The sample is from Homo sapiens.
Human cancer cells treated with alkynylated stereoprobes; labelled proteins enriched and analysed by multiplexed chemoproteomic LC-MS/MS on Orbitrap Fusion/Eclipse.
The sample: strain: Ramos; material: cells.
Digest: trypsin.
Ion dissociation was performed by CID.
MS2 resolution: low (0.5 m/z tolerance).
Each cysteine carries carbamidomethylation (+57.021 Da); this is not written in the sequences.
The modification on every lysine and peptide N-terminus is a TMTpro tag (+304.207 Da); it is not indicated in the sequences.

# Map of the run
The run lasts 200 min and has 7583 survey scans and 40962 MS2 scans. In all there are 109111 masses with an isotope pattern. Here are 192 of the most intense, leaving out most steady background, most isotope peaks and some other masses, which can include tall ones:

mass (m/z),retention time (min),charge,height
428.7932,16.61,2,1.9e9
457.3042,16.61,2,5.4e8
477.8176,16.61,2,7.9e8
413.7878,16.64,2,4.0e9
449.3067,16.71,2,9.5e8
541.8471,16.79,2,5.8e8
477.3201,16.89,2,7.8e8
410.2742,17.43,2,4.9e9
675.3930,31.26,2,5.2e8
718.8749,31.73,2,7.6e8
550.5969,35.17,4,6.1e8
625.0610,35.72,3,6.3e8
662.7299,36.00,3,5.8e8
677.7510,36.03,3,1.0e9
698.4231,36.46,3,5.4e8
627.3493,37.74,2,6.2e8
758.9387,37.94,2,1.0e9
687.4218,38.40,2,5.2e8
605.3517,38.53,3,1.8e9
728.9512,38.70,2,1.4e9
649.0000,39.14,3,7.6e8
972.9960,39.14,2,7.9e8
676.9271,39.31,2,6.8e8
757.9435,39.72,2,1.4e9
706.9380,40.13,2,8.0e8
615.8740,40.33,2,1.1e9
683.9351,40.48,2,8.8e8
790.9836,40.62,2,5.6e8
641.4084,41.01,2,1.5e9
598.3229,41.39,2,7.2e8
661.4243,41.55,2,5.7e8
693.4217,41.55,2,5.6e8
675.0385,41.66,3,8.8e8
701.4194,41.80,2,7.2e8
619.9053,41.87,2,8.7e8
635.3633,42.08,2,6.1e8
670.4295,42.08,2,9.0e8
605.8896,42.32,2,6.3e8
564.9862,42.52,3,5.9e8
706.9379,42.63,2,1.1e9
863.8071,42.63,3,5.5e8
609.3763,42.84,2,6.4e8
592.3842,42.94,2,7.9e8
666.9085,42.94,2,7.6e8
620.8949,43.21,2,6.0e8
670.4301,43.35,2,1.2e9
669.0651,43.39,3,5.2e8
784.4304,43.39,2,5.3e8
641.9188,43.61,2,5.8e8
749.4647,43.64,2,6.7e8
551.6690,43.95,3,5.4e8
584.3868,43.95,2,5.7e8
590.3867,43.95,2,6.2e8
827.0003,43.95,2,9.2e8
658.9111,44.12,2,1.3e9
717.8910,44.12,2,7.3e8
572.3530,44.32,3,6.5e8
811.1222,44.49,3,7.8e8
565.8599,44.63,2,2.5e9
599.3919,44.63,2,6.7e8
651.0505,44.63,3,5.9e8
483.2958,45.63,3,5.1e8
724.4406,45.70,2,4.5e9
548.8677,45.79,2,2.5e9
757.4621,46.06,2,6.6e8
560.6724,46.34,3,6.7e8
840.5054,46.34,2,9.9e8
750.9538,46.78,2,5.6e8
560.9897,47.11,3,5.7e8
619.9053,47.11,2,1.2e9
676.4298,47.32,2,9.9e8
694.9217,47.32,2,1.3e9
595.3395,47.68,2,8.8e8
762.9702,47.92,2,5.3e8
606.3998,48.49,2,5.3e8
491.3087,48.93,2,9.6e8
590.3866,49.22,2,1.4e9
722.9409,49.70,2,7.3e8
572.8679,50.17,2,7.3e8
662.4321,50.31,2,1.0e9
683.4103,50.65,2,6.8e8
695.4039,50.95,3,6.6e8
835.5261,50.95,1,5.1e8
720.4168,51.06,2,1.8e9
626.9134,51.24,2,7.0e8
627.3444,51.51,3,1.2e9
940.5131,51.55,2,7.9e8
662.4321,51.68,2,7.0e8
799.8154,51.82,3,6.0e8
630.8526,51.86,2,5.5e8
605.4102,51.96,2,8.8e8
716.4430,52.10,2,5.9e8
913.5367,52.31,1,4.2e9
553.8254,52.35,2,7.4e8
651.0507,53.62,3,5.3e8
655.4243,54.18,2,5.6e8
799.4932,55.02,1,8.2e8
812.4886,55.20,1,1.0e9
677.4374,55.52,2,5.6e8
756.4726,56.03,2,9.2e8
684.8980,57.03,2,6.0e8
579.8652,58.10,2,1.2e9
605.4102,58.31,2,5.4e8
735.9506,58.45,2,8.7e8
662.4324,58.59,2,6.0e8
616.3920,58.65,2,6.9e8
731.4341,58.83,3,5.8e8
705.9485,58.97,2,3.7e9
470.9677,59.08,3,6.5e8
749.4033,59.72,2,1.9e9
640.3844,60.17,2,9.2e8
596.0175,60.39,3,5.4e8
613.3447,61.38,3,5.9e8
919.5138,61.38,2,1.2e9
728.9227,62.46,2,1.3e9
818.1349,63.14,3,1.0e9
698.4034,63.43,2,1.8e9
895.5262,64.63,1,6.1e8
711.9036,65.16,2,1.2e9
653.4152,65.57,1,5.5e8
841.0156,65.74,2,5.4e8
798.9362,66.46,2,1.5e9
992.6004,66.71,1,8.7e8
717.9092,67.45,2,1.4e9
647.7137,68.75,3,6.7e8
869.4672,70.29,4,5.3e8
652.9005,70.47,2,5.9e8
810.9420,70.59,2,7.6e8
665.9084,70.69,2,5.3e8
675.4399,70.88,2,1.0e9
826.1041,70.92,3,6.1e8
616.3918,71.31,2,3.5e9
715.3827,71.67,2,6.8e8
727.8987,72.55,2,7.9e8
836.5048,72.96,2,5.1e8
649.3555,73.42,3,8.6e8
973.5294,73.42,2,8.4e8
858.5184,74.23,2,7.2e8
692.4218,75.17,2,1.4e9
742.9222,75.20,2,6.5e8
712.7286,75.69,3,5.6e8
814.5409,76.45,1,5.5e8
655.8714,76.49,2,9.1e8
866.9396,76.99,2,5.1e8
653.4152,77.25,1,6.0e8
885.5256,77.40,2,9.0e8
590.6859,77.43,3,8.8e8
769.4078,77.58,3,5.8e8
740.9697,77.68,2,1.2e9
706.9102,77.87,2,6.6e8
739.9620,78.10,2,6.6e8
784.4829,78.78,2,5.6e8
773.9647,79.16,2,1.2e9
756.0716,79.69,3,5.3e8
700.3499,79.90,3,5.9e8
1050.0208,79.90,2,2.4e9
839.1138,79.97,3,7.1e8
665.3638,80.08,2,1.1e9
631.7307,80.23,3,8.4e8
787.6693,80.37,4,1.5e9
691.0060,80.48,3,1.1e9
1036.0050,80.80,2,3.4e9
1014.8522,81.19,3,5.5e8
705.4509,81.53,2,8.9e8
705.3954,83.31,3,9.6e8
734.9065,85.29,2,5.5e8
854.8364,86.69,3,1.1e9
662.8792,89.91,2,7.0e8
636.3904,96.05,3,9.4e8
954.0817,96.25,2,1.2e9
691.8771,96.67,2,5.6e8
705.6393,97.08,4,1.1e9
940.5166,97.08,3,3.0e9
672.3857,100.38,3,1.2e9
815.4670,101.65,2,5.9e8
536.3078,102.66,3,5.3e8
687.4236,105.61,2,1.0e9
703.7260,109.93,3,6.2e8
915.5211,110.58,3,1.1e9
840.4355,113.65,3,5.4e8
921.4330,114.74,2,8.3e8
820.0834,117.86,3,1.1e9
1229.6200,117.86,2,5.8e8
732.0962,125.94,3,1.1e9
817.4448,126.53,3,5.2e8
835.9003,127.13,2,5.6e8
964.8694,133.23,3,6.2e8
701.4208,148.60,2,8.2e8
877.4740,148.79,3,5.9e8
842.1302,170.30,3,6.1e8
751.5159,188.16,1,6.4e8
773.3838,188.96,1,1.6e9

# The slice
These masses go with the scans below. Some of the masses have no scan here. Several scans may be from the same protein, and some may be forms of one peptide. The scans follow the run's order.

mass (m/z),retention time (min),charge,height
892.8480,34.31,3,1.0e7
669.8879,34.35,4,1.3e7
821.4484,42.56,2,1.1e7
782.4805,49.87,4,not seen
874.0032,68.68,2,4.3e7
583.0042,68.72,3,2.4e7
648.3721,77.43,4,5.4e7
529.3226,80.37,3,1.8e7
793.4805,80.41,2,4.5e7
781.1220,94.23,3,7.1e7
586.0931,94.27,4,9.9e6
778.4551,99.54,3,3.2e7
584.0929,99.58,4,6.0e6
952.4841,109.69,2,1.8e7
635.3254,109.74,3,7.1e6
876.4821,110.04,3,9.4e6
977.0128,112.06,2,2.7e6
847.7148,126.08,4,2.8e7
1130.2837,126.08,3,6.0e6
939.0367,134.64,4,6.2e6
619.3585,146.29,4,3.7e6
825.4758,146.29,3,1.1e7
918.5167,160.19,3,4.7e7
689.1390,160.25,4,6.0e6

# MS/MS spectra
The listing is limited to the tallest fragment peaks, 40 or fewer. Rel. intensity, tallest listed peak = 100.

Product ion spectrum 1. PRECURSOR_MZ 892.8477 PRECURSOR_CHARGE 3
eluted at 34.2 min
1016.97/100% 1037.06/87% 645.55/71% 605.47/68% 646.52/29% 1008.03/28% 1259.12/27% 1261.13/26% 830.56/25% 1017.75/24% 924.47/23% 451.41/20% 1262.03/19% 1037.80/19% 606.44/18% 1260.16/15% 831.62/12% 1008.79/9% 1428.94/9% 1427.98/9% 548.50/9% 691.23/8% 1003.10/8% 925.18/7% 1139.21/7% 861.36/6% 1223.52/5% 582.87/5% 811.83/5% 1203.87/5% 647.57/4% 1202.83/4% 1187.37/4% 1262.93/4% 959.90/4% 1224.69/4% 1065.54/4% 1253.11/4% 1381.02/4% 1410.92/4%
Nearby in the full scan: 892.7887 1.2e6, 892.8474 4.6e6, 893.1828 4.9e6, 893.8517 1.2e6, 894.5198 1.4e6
First choice: GQDPGAPQLQSESKPPK
Certainty: 99%
Alternatives: -
Source protein: G patch domain-containing protein 4 (GPATCH4, Q5T3I0)
Ion assignments: 451.41 is y1+ | 548.50 is y2+ | 605.47 is b3+ | 606.44 is b3+ isotope | 645.55 is y3+ | 646.52 is y3+ isotope | 811.83 is y9++ | 830.56 is b6+ | 831.62 is b6+ isotope | 924.47 is y11++ | 959.90 is y12++ | 1016.97 is b14++ | 1037.06 is y14++ | 1381.02 is y7+

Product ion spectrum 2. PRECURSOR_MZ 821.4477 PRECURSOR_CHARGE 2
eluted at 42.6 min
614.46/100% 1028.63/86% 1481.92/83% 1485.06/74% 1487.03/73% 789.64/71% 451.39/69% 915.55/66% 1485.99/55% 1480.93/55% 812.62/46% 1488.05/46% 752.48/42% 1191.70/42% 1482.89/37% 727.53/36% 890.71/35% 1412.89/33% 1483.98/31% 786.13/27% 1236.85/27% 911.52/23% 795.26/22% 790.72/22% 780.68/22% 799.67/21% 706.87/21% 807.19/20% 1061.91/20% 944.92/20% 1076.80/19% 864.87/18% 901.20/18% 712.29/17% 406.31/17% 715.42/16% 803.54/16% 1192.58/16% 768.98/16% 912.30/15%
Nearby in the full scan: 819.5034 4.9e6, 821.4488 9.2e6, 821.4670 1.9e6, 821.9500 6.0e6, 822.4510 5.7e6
First choice: TCGEYIYK
Certainty: 99%
Alternatives: -
Source protein: Splicing factor YJU2 (YJU2, Q9BW85)
Ion assignments: 406.31 is b1+ | 451.39 is y1+ | 614.46 is y2+ | 727.53 is y3+ | 752.48 is b4+ | 812.62 is p-H2O++ | 890.71 is y4+ | 915.55 is b5+ | 1028.63 is b6+ | 1076.80 is y6+ | 1191.70 is b7+ | 1192.58 is b7+ isotope | 1236.85 is y7+

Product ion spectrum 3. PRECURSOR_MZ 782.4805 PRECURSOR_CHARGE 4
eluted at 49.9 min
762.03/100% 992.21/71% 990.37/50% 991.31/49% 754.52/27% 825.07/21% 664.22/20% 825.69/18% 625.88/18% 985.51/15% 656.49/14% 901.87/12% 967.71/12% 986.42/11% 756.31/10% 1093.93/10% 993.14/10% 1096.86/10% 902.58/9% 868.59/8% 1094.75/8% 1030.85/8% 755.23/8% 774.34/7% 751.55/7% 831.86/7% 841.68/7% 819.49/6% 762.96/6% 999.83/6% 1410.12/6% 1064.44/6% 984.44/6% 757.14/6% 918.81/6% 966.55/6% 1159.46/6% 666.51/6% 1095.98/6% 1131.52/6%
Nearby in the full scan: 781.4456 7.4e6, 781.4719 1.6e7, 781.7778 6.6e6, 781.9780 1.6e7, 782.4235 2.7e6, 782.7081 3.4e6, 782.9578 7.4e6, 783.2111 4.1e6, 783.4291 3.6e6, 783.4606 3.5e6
First choice: unknown

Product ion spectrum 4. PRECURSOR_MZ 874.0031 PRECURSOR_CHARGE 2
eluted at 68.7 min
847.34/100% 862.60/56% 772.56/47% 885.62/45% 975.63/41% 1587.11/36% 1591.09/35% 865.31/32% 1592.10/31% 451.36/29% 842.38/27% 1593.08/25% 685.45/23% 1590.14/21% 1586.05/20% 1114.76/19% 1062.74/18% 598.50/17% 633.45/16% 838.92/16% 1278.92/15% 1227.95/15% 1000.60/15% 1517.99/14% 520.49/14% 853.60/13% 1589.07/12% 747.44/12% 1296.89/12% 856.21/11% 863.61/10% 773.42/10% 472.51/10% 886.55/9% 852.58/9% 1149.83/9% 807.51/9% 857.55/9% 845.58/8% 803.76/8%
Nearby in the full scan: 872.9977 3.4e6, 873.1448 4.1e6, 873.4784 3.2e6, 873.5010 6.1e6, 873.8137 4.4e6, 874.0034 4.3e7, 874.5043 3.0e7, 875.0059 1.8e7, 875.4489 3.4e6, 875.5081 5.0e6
First choice: SQLNDISSFK
Certainty: 99%
Alternatives: -
Source protein: DCN1-like protein 5 (DCUN1D5, Q9BTE7)
Ion assignments: 451.36 is y1+ | 520.49 is b2+ | 598.50 is y2+ | 633.45 is b3+ | 685.45 is y3+ | 747.44 is b4+ | 772.56 is y4+ | 773.42 is y4+ isotope | 845.58 is b5-NH3+ | 862.60 is b5+ | 863.61 is b5+ isotope | 865.31 is p-H2O++ | 885.62 is y5+ | 886.55 is y5+ isotope | 975.63 is b6+ | 1000.60 is y6+ | 1062.74 is b7+ | 1114.76 is y7+ | 1149.83 is b8+ | 1227.95 is y8+ | 1296.89 is b9+

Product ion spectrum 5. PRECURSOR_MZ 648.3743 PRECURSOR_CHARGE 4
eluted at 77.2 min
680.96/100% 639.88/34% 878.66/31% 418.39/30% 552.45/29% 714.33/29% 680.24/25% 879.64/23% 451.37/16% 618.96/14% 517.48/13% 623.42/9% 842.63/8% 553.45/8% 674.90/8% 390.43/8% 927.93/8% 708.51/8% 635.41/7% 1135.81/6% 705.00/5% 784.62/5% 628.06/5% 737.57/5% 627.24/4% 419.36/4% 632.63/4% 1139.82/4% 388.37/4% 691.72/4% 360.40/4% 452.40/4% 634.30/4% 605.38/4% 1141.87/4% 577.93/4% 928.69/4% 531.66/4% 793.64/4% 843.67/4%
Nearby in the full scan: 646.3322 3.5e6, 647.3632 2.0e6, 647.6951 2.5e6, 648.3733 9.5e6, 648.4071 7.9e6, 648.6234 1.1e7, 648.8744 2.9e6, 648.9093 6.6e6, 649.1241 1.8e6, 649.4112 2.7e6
First choice: LVPLDYGEDDKNATK
Certainty: 99%
Alternatives: -
Source protein: RNA-binding protein 25 (RBM25, P49756)
Ion assignments: 390.43 is a1+ | 418.39 is b1+ | 419.36 is b1+ isotope | 451.37 is y1+ | 452.40 is y1+ isotope | 517.48 is b2+ | 552.45 is y2+ | 553.45 is y2+ isotope | 605.38 is y3-H2O+ | 623.42 is y3+ | 737.57 is y4+ | 784.62 is y9-H2O++ | 793.64 is y9++ | 842.63 is b5+ | 843.67 is b5+ isotope

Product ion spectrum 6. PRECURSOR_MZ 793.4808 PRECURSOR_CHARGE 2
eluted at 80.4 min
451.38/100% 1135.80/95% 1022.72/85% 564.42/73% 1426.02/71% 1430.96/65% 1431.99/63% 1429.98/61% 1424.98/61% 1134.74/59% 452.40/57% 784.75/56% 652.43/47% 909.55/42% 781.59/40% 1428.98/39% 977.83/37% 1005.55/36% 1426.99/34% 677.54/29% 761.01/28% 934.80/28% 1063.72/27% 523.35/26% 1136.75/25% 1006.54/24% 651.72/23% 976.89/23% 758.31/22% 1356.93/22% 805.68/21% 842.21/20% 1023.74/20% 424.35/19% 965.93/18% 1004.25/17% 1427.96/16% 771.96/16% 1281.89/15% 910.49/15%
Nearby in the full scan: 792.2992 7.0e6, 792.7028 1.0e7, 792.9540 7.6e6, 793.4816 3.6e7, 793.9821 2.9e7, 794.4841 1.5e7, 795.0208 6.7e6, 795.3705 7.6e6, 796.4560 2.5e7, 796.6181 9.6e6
First choice: FAEEQLLK
Certainty: 99%
Alternatives: -
Source protein: G patch domain-containing protein 4 (GPATCH4, Q5T3I0)
Ion assignments: 424.35 is a1+ | 451.38 is y1+ | 523.35 is b2+ | 564.42 is y2+ | 652.43 is b3+ | 677.54 is y3+ | 781.59 is b4+ | 784.75 is p-H2O++ | 805.68 is y4+ | 909.55 is b5+ | 910.49 is b5+ isotope | 934.80 is y5+ | 1005.55 is b6-NH3+ | 1006.54 is b6-NH3+ isotope | 1022.72 is b6+ | 1023.74 is b6+ isotope | 1063.72 is y6+ | 1134.74 is y7+ | 1135.80 is b7+ | 1136.75 is b7+ isotope

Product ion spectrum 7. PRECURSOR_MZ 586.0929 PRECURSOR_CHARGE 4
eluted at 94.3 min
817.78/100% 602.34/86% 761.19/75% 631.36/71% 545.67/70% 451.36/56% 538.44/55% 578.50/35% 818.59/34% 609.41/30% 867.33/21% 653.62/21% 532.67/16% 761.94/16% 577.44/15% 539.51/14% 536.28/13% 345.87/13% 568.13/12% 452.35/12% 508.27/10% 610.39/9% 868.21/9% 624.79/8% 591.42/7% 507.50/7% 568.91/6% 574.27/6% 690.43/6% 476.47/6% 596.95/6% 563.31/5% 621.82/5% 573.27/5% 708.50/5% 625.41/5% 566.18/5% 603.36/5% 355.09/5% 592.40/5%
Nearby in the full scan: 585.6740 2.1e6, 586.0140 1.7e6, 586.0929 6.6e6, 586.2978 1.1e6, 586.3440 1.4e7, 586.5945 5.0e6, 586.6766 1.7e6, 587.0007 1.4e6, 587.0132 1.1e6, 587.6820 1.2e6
First choice: RVDGLAFVNEDIVASK
Certainty: 90%
Alternatives: -
Source protein: Leucine-rich repeat and WD repeat-containing protein 1 (LRWD1, Q9UFC0)
Ion assignments: 451.36 is y1+ | 452.35 is y1+ isotope | 532.67 is b7++ | 538.44 is y2+ | 539.51 is y2+ isotope | 591.42 is y3-H2O+ | 609.41 is y3+ | 610.39 is y3+ isotope | 690.43 is y4-H2O+ | 708.50 is y4+ | 761.19 is b11++ | 817.78 is b12++ | 867.33 is b13++

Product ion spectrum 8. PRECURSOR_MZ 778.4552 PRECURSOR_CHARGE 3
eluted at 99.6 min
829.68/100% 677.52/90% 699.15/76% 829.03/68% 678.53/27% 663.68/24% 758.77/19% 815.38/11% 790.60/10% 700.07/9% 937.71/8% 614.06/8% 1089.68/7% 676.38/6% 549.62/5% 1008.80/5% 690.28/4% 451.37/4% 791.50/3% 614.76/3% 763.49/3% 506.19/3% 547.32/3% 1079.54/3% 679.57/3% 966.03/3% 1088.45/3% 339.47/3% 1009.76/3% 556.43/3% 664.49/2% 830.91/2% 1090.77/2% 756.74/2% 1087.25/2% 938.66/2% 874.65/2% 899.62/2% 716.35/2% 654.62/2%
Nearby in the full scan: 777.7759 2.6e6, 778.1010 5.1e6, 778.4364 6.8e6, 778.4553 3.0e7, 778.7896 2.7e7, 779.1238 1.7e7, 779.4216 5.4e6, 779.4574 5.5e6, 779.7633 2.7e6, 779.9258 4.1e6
First choice: EAHGIVVTDVAFLPEK
Certainty: 99%
Alternatives: -
Source protein: Guanine nucleotide-exchange factor SEC12 (PREB, Q9HCU5)
Ion assignments: 339.47 is y3++ | 451.37 is y1+ | 556.43 is b8++ | 614.06 is b9++ | 663.68 is b10++ | 677.52 is y3+ | 678.53 is y3+ isotope | 699.15 is b11++ | 763.49 is b12-H2O++ | 790.60 is y4+ | 791.50 is y4+ isotope | 829.03 is b13++ | 937.71 is y5+ | 938.66 is y5+ isotope | 1008.80 is y6+ | 1009.76 is y6+ isotope | 1089.68 is y7-H2O+

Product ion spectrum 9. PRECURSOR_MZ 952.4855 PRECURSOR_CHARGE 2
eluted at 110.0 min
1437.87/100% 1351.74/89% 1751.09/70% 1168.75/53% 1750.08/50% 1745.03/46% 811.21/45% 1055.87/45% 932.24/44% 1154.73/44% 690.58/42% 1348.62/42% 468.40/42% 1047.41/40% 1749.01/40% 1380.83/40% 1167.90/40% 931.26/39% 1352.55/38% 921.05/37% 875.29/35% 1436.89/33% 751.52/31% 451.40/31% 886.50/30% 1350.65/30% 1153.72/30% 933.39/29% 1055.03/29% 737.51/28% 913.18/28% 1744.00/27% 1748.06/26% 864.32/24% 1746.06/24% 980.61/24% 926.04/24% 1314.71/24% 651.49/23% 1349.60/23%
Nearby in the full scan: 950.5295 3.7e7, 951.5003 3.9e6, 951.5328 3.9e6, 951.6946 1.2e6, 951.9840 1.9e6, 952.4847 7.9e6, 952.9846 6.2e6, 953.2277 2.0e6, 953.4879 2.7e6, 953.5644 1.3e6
First choice: YGPESLSEFTQWR
Certainty: 90%
Alternatives: -
Source protein: Leucine-rich repeat and WD repeat-containing protein 1 (LRWD1, Q9UFC0)
Ion assignments: 468.40 is b1+ | 690.58 is y11++ | 737.51 is y5+ | 751.52 is b4+ | 1153.72 is y9+ | 1167.90 is b8+ | 1314.71 is b9+ | 1436.89 is y12+

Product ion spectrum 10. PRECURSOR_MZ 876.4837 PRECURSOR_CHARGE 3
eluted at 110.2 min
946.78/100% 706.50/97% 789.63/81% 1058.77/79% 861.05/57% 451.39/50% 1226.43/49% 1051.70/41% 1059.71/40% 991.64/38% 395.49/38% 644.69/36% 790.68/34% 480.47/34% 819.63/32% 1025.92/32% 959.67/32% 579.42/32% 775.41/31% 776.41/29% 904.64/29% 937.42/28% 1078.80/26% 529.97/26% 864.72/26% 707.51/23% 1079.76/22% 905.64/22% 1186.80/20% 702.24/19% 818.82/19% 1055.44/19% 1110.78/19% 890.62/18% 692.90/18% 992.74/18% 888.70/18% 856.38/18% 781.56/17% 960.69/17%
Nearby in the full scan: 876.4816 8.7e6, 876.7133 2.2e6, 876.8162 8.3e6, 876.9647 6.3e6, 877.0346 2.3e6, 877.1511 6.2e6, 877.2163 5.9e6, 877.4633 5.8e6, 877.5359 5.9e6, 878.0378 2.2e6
First choice: VENLQAVQTDFSSDPLQK
Certainty: 99%
Alternatives: -
Source protein: Guanine nucleotide-exchange factor SEC12 (PREB, Q9HCU5)
Ion assignments: 395.49 is y4++ | 451.39 is y1+ | 529.97 is b7++ | 579.42 is y2+ | 644.69 is b9++ | 692.90 is b10-H2O++ | 702.24 is b10++ | 775.41 is b11++ | 789.63 is y4+ | 790.68 is y4+ isotope | 888.70 is b5+ | 904.64 is y5+ | 959.67 is b6+ | 960.69 is b6+ isotope | 991.64 is y6+ | 992.74 is y6+ isotope | 1058.77 is b7+ | 1059.71 is b7+ isotope | 1078.80 is y7+ | 1079.76 is y7+ isotope | 1186.80 is b8+

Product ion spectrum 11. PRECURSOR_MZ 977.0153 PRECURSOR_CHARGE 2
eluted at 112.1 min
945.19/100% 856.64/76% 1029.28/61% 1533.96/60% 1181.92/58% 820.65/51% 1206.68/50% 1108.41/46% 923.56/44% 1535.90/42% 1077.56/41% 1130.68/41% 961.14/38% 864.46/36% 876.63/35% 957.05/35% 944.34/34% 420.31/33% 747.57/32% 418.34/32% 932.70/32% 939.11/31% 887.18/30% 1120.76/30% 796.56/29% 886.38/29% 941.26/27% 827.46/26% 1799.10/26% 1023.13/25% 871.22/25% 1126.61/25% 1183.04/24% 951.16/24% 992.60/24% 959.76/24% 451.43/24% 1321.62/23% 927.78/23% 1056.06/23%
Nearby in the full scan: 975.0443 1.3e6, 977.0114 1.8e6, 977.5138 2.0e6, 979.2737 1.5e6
First choice: ILTDEMLLQACEGR
Certainty: 90%
Alternatives: -
Source protein: G patch domain-containing protein 4 (GPATCH4, Q5T3I0)
Ion assignments: 418.34 is b1+ | 747.57 is b4+ | 876.63 is b5+ | 1077.56 is y9+ | 1120.76 is b7+ | 1206.68 is y10+ | 1321.62 is y11+ | 1535.90 is y13+

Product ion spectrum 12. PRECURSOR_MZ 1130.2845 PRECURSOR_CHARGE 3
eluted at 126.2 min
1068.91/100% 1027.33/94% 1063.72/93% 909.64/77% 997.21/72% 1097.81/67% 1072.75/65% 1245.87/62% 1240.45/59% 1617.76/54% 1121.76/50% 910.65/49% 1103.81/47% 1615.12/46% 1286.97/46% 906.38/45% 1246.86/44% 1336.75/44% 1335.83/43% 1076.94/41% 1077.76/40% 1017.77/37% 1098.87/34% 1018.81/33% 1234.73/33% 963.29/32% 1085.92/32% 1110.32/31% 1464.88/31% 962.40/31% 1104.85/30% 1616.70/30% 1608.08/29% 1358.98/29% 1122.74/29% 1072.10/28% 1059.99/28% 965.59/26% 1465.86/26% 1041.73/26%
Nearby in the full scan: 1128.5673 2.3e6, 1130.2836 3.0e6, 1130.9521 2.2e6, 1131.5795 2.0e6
First choice: LTQLQELDLSNNHLETLPDNLGLSHLR selected as M+1
Certainty: 85%
Alternatives: -
Source protein: Leucine-rich repeat and WD repeat-containing protein 1 (LRWD1, Q9UFC0)
Ion assignments: 906.38 is b13++ | 909.64 is y8+ | 910.65 is y8+ isotope | 1017.77 is b6+ | 1027.33 is b15++ | 1072.10 is y19++ or b26+++ | 1121.76 is y10+ | 1122.74 is y10+ isotope | 1234.73 is y11+ | 1240.45 is b19++ | 1245.87 is b8+ | 1246.86 is b8+ isotope | 1335.83 is y12+ | 1336.75 is y12+ isotope | 1358.98 is b9+ | 1464.88 is y13+ | 1465.86 is y13+ isotope

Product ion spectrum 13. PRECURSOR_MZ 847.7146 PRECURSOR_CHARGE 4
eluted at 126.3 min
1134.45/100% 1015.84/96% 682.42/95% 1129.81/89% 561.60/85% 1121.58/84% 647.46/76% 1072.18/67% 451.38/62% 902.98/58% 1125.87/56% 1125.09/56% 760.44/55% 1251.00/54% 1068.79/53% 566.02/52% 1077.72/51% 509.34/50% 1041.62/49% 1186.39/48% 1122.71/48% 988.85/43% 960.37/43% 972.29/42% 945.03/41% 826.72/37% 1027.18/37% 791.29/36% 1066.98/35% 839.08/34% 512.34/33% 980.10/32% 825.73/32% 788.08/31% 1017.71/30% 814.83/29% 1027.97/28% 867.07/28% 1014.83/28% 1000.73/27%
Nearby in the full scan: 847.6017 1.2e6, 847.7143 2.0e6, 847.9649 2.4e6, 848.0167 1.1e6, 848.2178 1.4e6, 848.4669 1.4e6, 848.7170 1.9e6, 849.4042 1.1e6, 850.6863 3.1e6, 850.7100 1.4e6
First choice: LTQLQELDLSNNHLETLPDNLGLSHLR
Certainty: 99%
Alternatives: -
Source protein: Leucine-rich repeat and WD repeat-containing protein 1 (LRWD1, Q9UFC0)
Ion assignments: 512.34 is y4+ | 647.46 is b3+ | 682.42 is y6+ | 760.44 is b4+ | 791.29 is y21+++ | 972.29 is y17++ | 1000.73 is b6-NH3+ | 1015.84 is y18++ | 1017.71 is b6+ | 1027.18 is b15++ | 1072.18 is y19++ or b26+++ | 1077.72 is b16++ | 1121.58 is y10+ | 1122.71 is y10+ isotope | 1129.81 is y20++ | 1134.45 is b17++ | 1186.39 is y21++ | 1251.00 is y22++

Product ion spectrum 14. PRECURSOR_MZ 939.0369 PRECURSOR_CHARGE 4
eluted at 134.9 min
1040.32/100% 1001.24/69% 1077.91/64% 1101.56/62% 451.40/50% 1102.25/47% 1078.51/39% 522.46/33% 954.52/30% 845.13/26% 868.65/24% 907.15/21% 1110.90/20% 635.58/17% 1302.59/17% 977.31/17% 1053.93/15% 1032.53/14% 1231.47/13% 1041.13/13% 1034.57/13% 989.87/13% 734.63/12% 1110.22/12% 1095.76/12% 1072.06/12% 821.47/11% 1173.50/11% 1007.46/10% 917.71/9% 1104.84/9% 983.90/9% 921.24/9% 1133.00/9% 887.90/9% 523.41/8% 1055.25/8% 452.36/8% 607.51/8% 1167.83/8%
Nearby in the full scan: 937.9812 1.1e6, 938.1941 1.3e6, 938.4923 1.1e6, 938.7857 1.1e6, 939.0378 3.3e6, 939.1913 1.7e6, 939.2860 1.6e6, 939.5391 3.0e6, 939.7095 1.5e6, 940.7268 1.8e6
First choice: QAQILASEAEKAEQINQAAGEASAVLAK selected as M+1
Certainty: 85%
Alternatives: -
Source protein: Stomatin-like protein 2, mitochondrial (STOML2, Q9UJZ1)
Ion assignments: 451.40 is y1+ | 452.36 is y1+ isotope | 522.46 is y2+ | 523.41 is y2+ isotope | 635.58 is y3+ | 734.63 is y4+ | 989.87 is b13++ | 1053.93 is b14++ | 1110.22 is b15++ | 1231.47 is b17++ | 1302.59 is b19++

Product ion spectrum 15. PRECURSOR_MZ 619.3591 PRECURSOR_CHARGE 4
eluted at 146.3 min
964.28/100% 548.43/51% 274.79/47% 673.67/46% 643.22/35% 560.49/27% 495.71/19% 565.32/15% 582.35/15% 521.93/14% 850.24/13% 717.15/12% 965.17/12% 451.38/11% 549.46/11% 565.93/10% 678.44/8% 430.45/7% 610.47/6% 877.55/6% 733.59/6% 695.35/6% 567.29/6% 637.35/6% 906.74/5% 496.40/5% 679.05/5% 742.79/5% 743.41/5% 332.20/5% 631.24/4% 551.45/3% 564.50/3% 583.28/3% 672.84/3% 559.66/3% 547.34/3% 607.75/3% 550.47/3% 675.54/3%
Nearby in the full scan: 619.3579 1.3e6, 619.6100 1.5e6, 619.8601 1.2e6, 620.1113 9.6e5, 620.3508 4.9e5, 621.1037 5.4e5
First choice: SLDLSGLELLSEHLDPK
Certainty: 99%
Alternatives: -
Source protein: Leucine-rich repeat and WD repeat-containing protein 1 (LRWD1, Q9UFC0)
Ion assignments: 274.79 is y2++ | 332.20 is y3++ | 451.38 is y1+ | 495.71 is y10+++ or b7++ | 521.93 is y6++ | 548.43 is y2+ | 549.46 is y2+ isotope | 551.45 is b8-H2O++ | 560.49 is b8++ | 565.32 is y7++ | 673.67 is b10++ | 678.44 is y9++ | 717.15 is b11++ | 733.59 is b4+ | 850.24 is b13++ | 877.55 is b6+ | 906.74 is b14++ | 964.28 is b15++

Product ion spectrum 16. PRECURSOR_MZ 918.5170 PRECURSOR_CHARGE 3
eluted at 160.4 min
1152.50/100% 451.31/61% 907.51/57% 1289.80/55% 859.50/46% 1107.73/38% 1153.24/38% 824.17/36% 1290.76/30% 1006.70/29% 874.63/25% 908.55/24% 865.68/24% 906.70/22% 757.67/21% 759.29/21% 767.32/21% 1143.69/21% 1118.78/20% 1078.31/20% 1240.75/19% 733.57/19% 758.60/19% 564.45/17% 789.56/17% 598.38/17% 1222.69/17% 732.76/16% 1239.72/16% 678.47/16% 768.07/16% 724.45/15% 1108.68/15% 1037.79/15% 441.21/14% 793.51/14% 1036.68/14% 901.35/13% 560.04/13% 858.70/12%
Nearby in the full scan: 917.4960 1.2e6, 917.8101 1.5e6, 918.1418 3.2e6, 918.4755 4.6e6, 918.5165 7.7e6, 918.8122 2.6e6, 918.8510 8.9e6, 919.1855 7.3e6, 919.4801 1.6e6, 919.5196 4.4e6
First choice: LEELSLEGNPFLTVNDNLK
Certainty: 99%
Alternatives: -
Source protein: Leucine-rich repeat and WD repeat-containing protein 1 (LRWD1, Q9UFC0)
Ion assignments: 451.31 is y1+ | 560.04 is b7++ | 564.45 is y2+ | 678.47 is y3+ | 789.56 is b4+ | 793.51 is y4+ | 824.17 is b12++ | 865.68 is b13-H2O++ | 907.51 is y5+ | 908.55 is y5+ isotope | 1006.70 is y6+ | 1107.73 is y7+ | 1108.68 is y7+ isotope | 1118.78 is b7+ | 1152.50 is b18++ | 1289.80 is b9+ | 1290.76 is b9+ isotope

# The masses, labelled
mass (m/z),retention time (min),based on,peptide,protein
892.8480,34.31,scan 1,GQDPGAPQLQSESKPPK,GPATCH4
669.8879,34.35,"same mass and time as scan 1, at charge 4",GQDPGAPQLQSESKPPK,GPATCH4
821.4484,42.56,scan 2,TCGEYIYK,YJU2
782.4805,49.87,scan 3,unassigned,-
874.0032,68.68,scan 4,SQLNDISSFK,DCUN1D5
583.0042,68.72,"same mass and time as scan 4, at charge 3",SQLNDISSFK,DCUN1D5
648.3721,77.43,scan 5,LVPLDYGEDDKNATK,RBM25
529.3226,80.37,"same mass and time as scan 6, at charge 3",FAEEQLLK,GPATCH4
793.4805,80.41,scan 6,FAEEQLLK,GPATCH4
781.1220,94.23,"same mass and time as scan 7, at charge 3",RVDGLAFVNEDIVASK,LRWD1
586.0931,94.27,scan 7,RVDGLAFVNEDIVASK,LRWD1
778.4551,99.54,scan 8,EAHGIVVTDVAFLPEK,PREB
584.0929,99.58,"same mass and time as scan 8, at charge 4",EAHGIVVTDVAFLPEK,PREB
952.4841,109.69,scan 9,YGPESLSEFTQWR,LRWD1
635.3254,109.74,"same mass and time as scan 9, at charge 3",YGPESLSEFTQWR,LRWD1
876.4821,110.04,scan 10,VENLQAVQTDFSSDPLQK,PREB
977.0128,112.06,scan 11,ILTDEMLLQACEGR,GPATCH4
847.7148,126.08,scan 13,LTQLQELDLSNNHLETLPDNLGLSHLR,LRWD1
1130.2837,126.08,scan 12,LTQLQELDLSNNHLETLPDNLGLSHLR selected as M+1,LRWD1
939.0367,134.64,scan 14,QAQILASEAEKAEQINQAAGEASAVLAK selected as M+1,STOML2
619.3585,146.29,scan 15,SLDLSGLELLSEHLDPK,LRWD1
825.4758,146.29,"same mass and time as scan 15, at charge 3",SLDLSGLELLSEHLDPK,LRWD1
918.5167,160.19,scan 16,LEELSLEGNPFLTVNDNLK,LRWD1
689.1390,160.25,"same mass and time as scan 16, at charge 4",LEELSLEGNPFLTVNDNLK,LRWD1

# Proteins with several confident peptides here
- Scans 1, 6 and 11: 3 peptides of G patch domain-containing protein 4 (GPATCH4, Q5T3I0). These scans cover residues 14-21, 142-155 and 187-203 of its 446 residues.
- Scans 7, 9, 12, 13, 15 and 16: 5 peptides of Leucine-rich repeat and WD repeat-containing protein 1 (LRWD1, Q9UFC0). These scans cover residues 25-41, 46-72, 93-111, 179-191 and 499-514 of its 647 residues.
- Scans 8 and 10: 2 peptides of Guanine nucleotide-exchange factor SEC12 (PREB, Q9HCU5). These scans cover residues 141-158 and 340-355 of its 417 residues.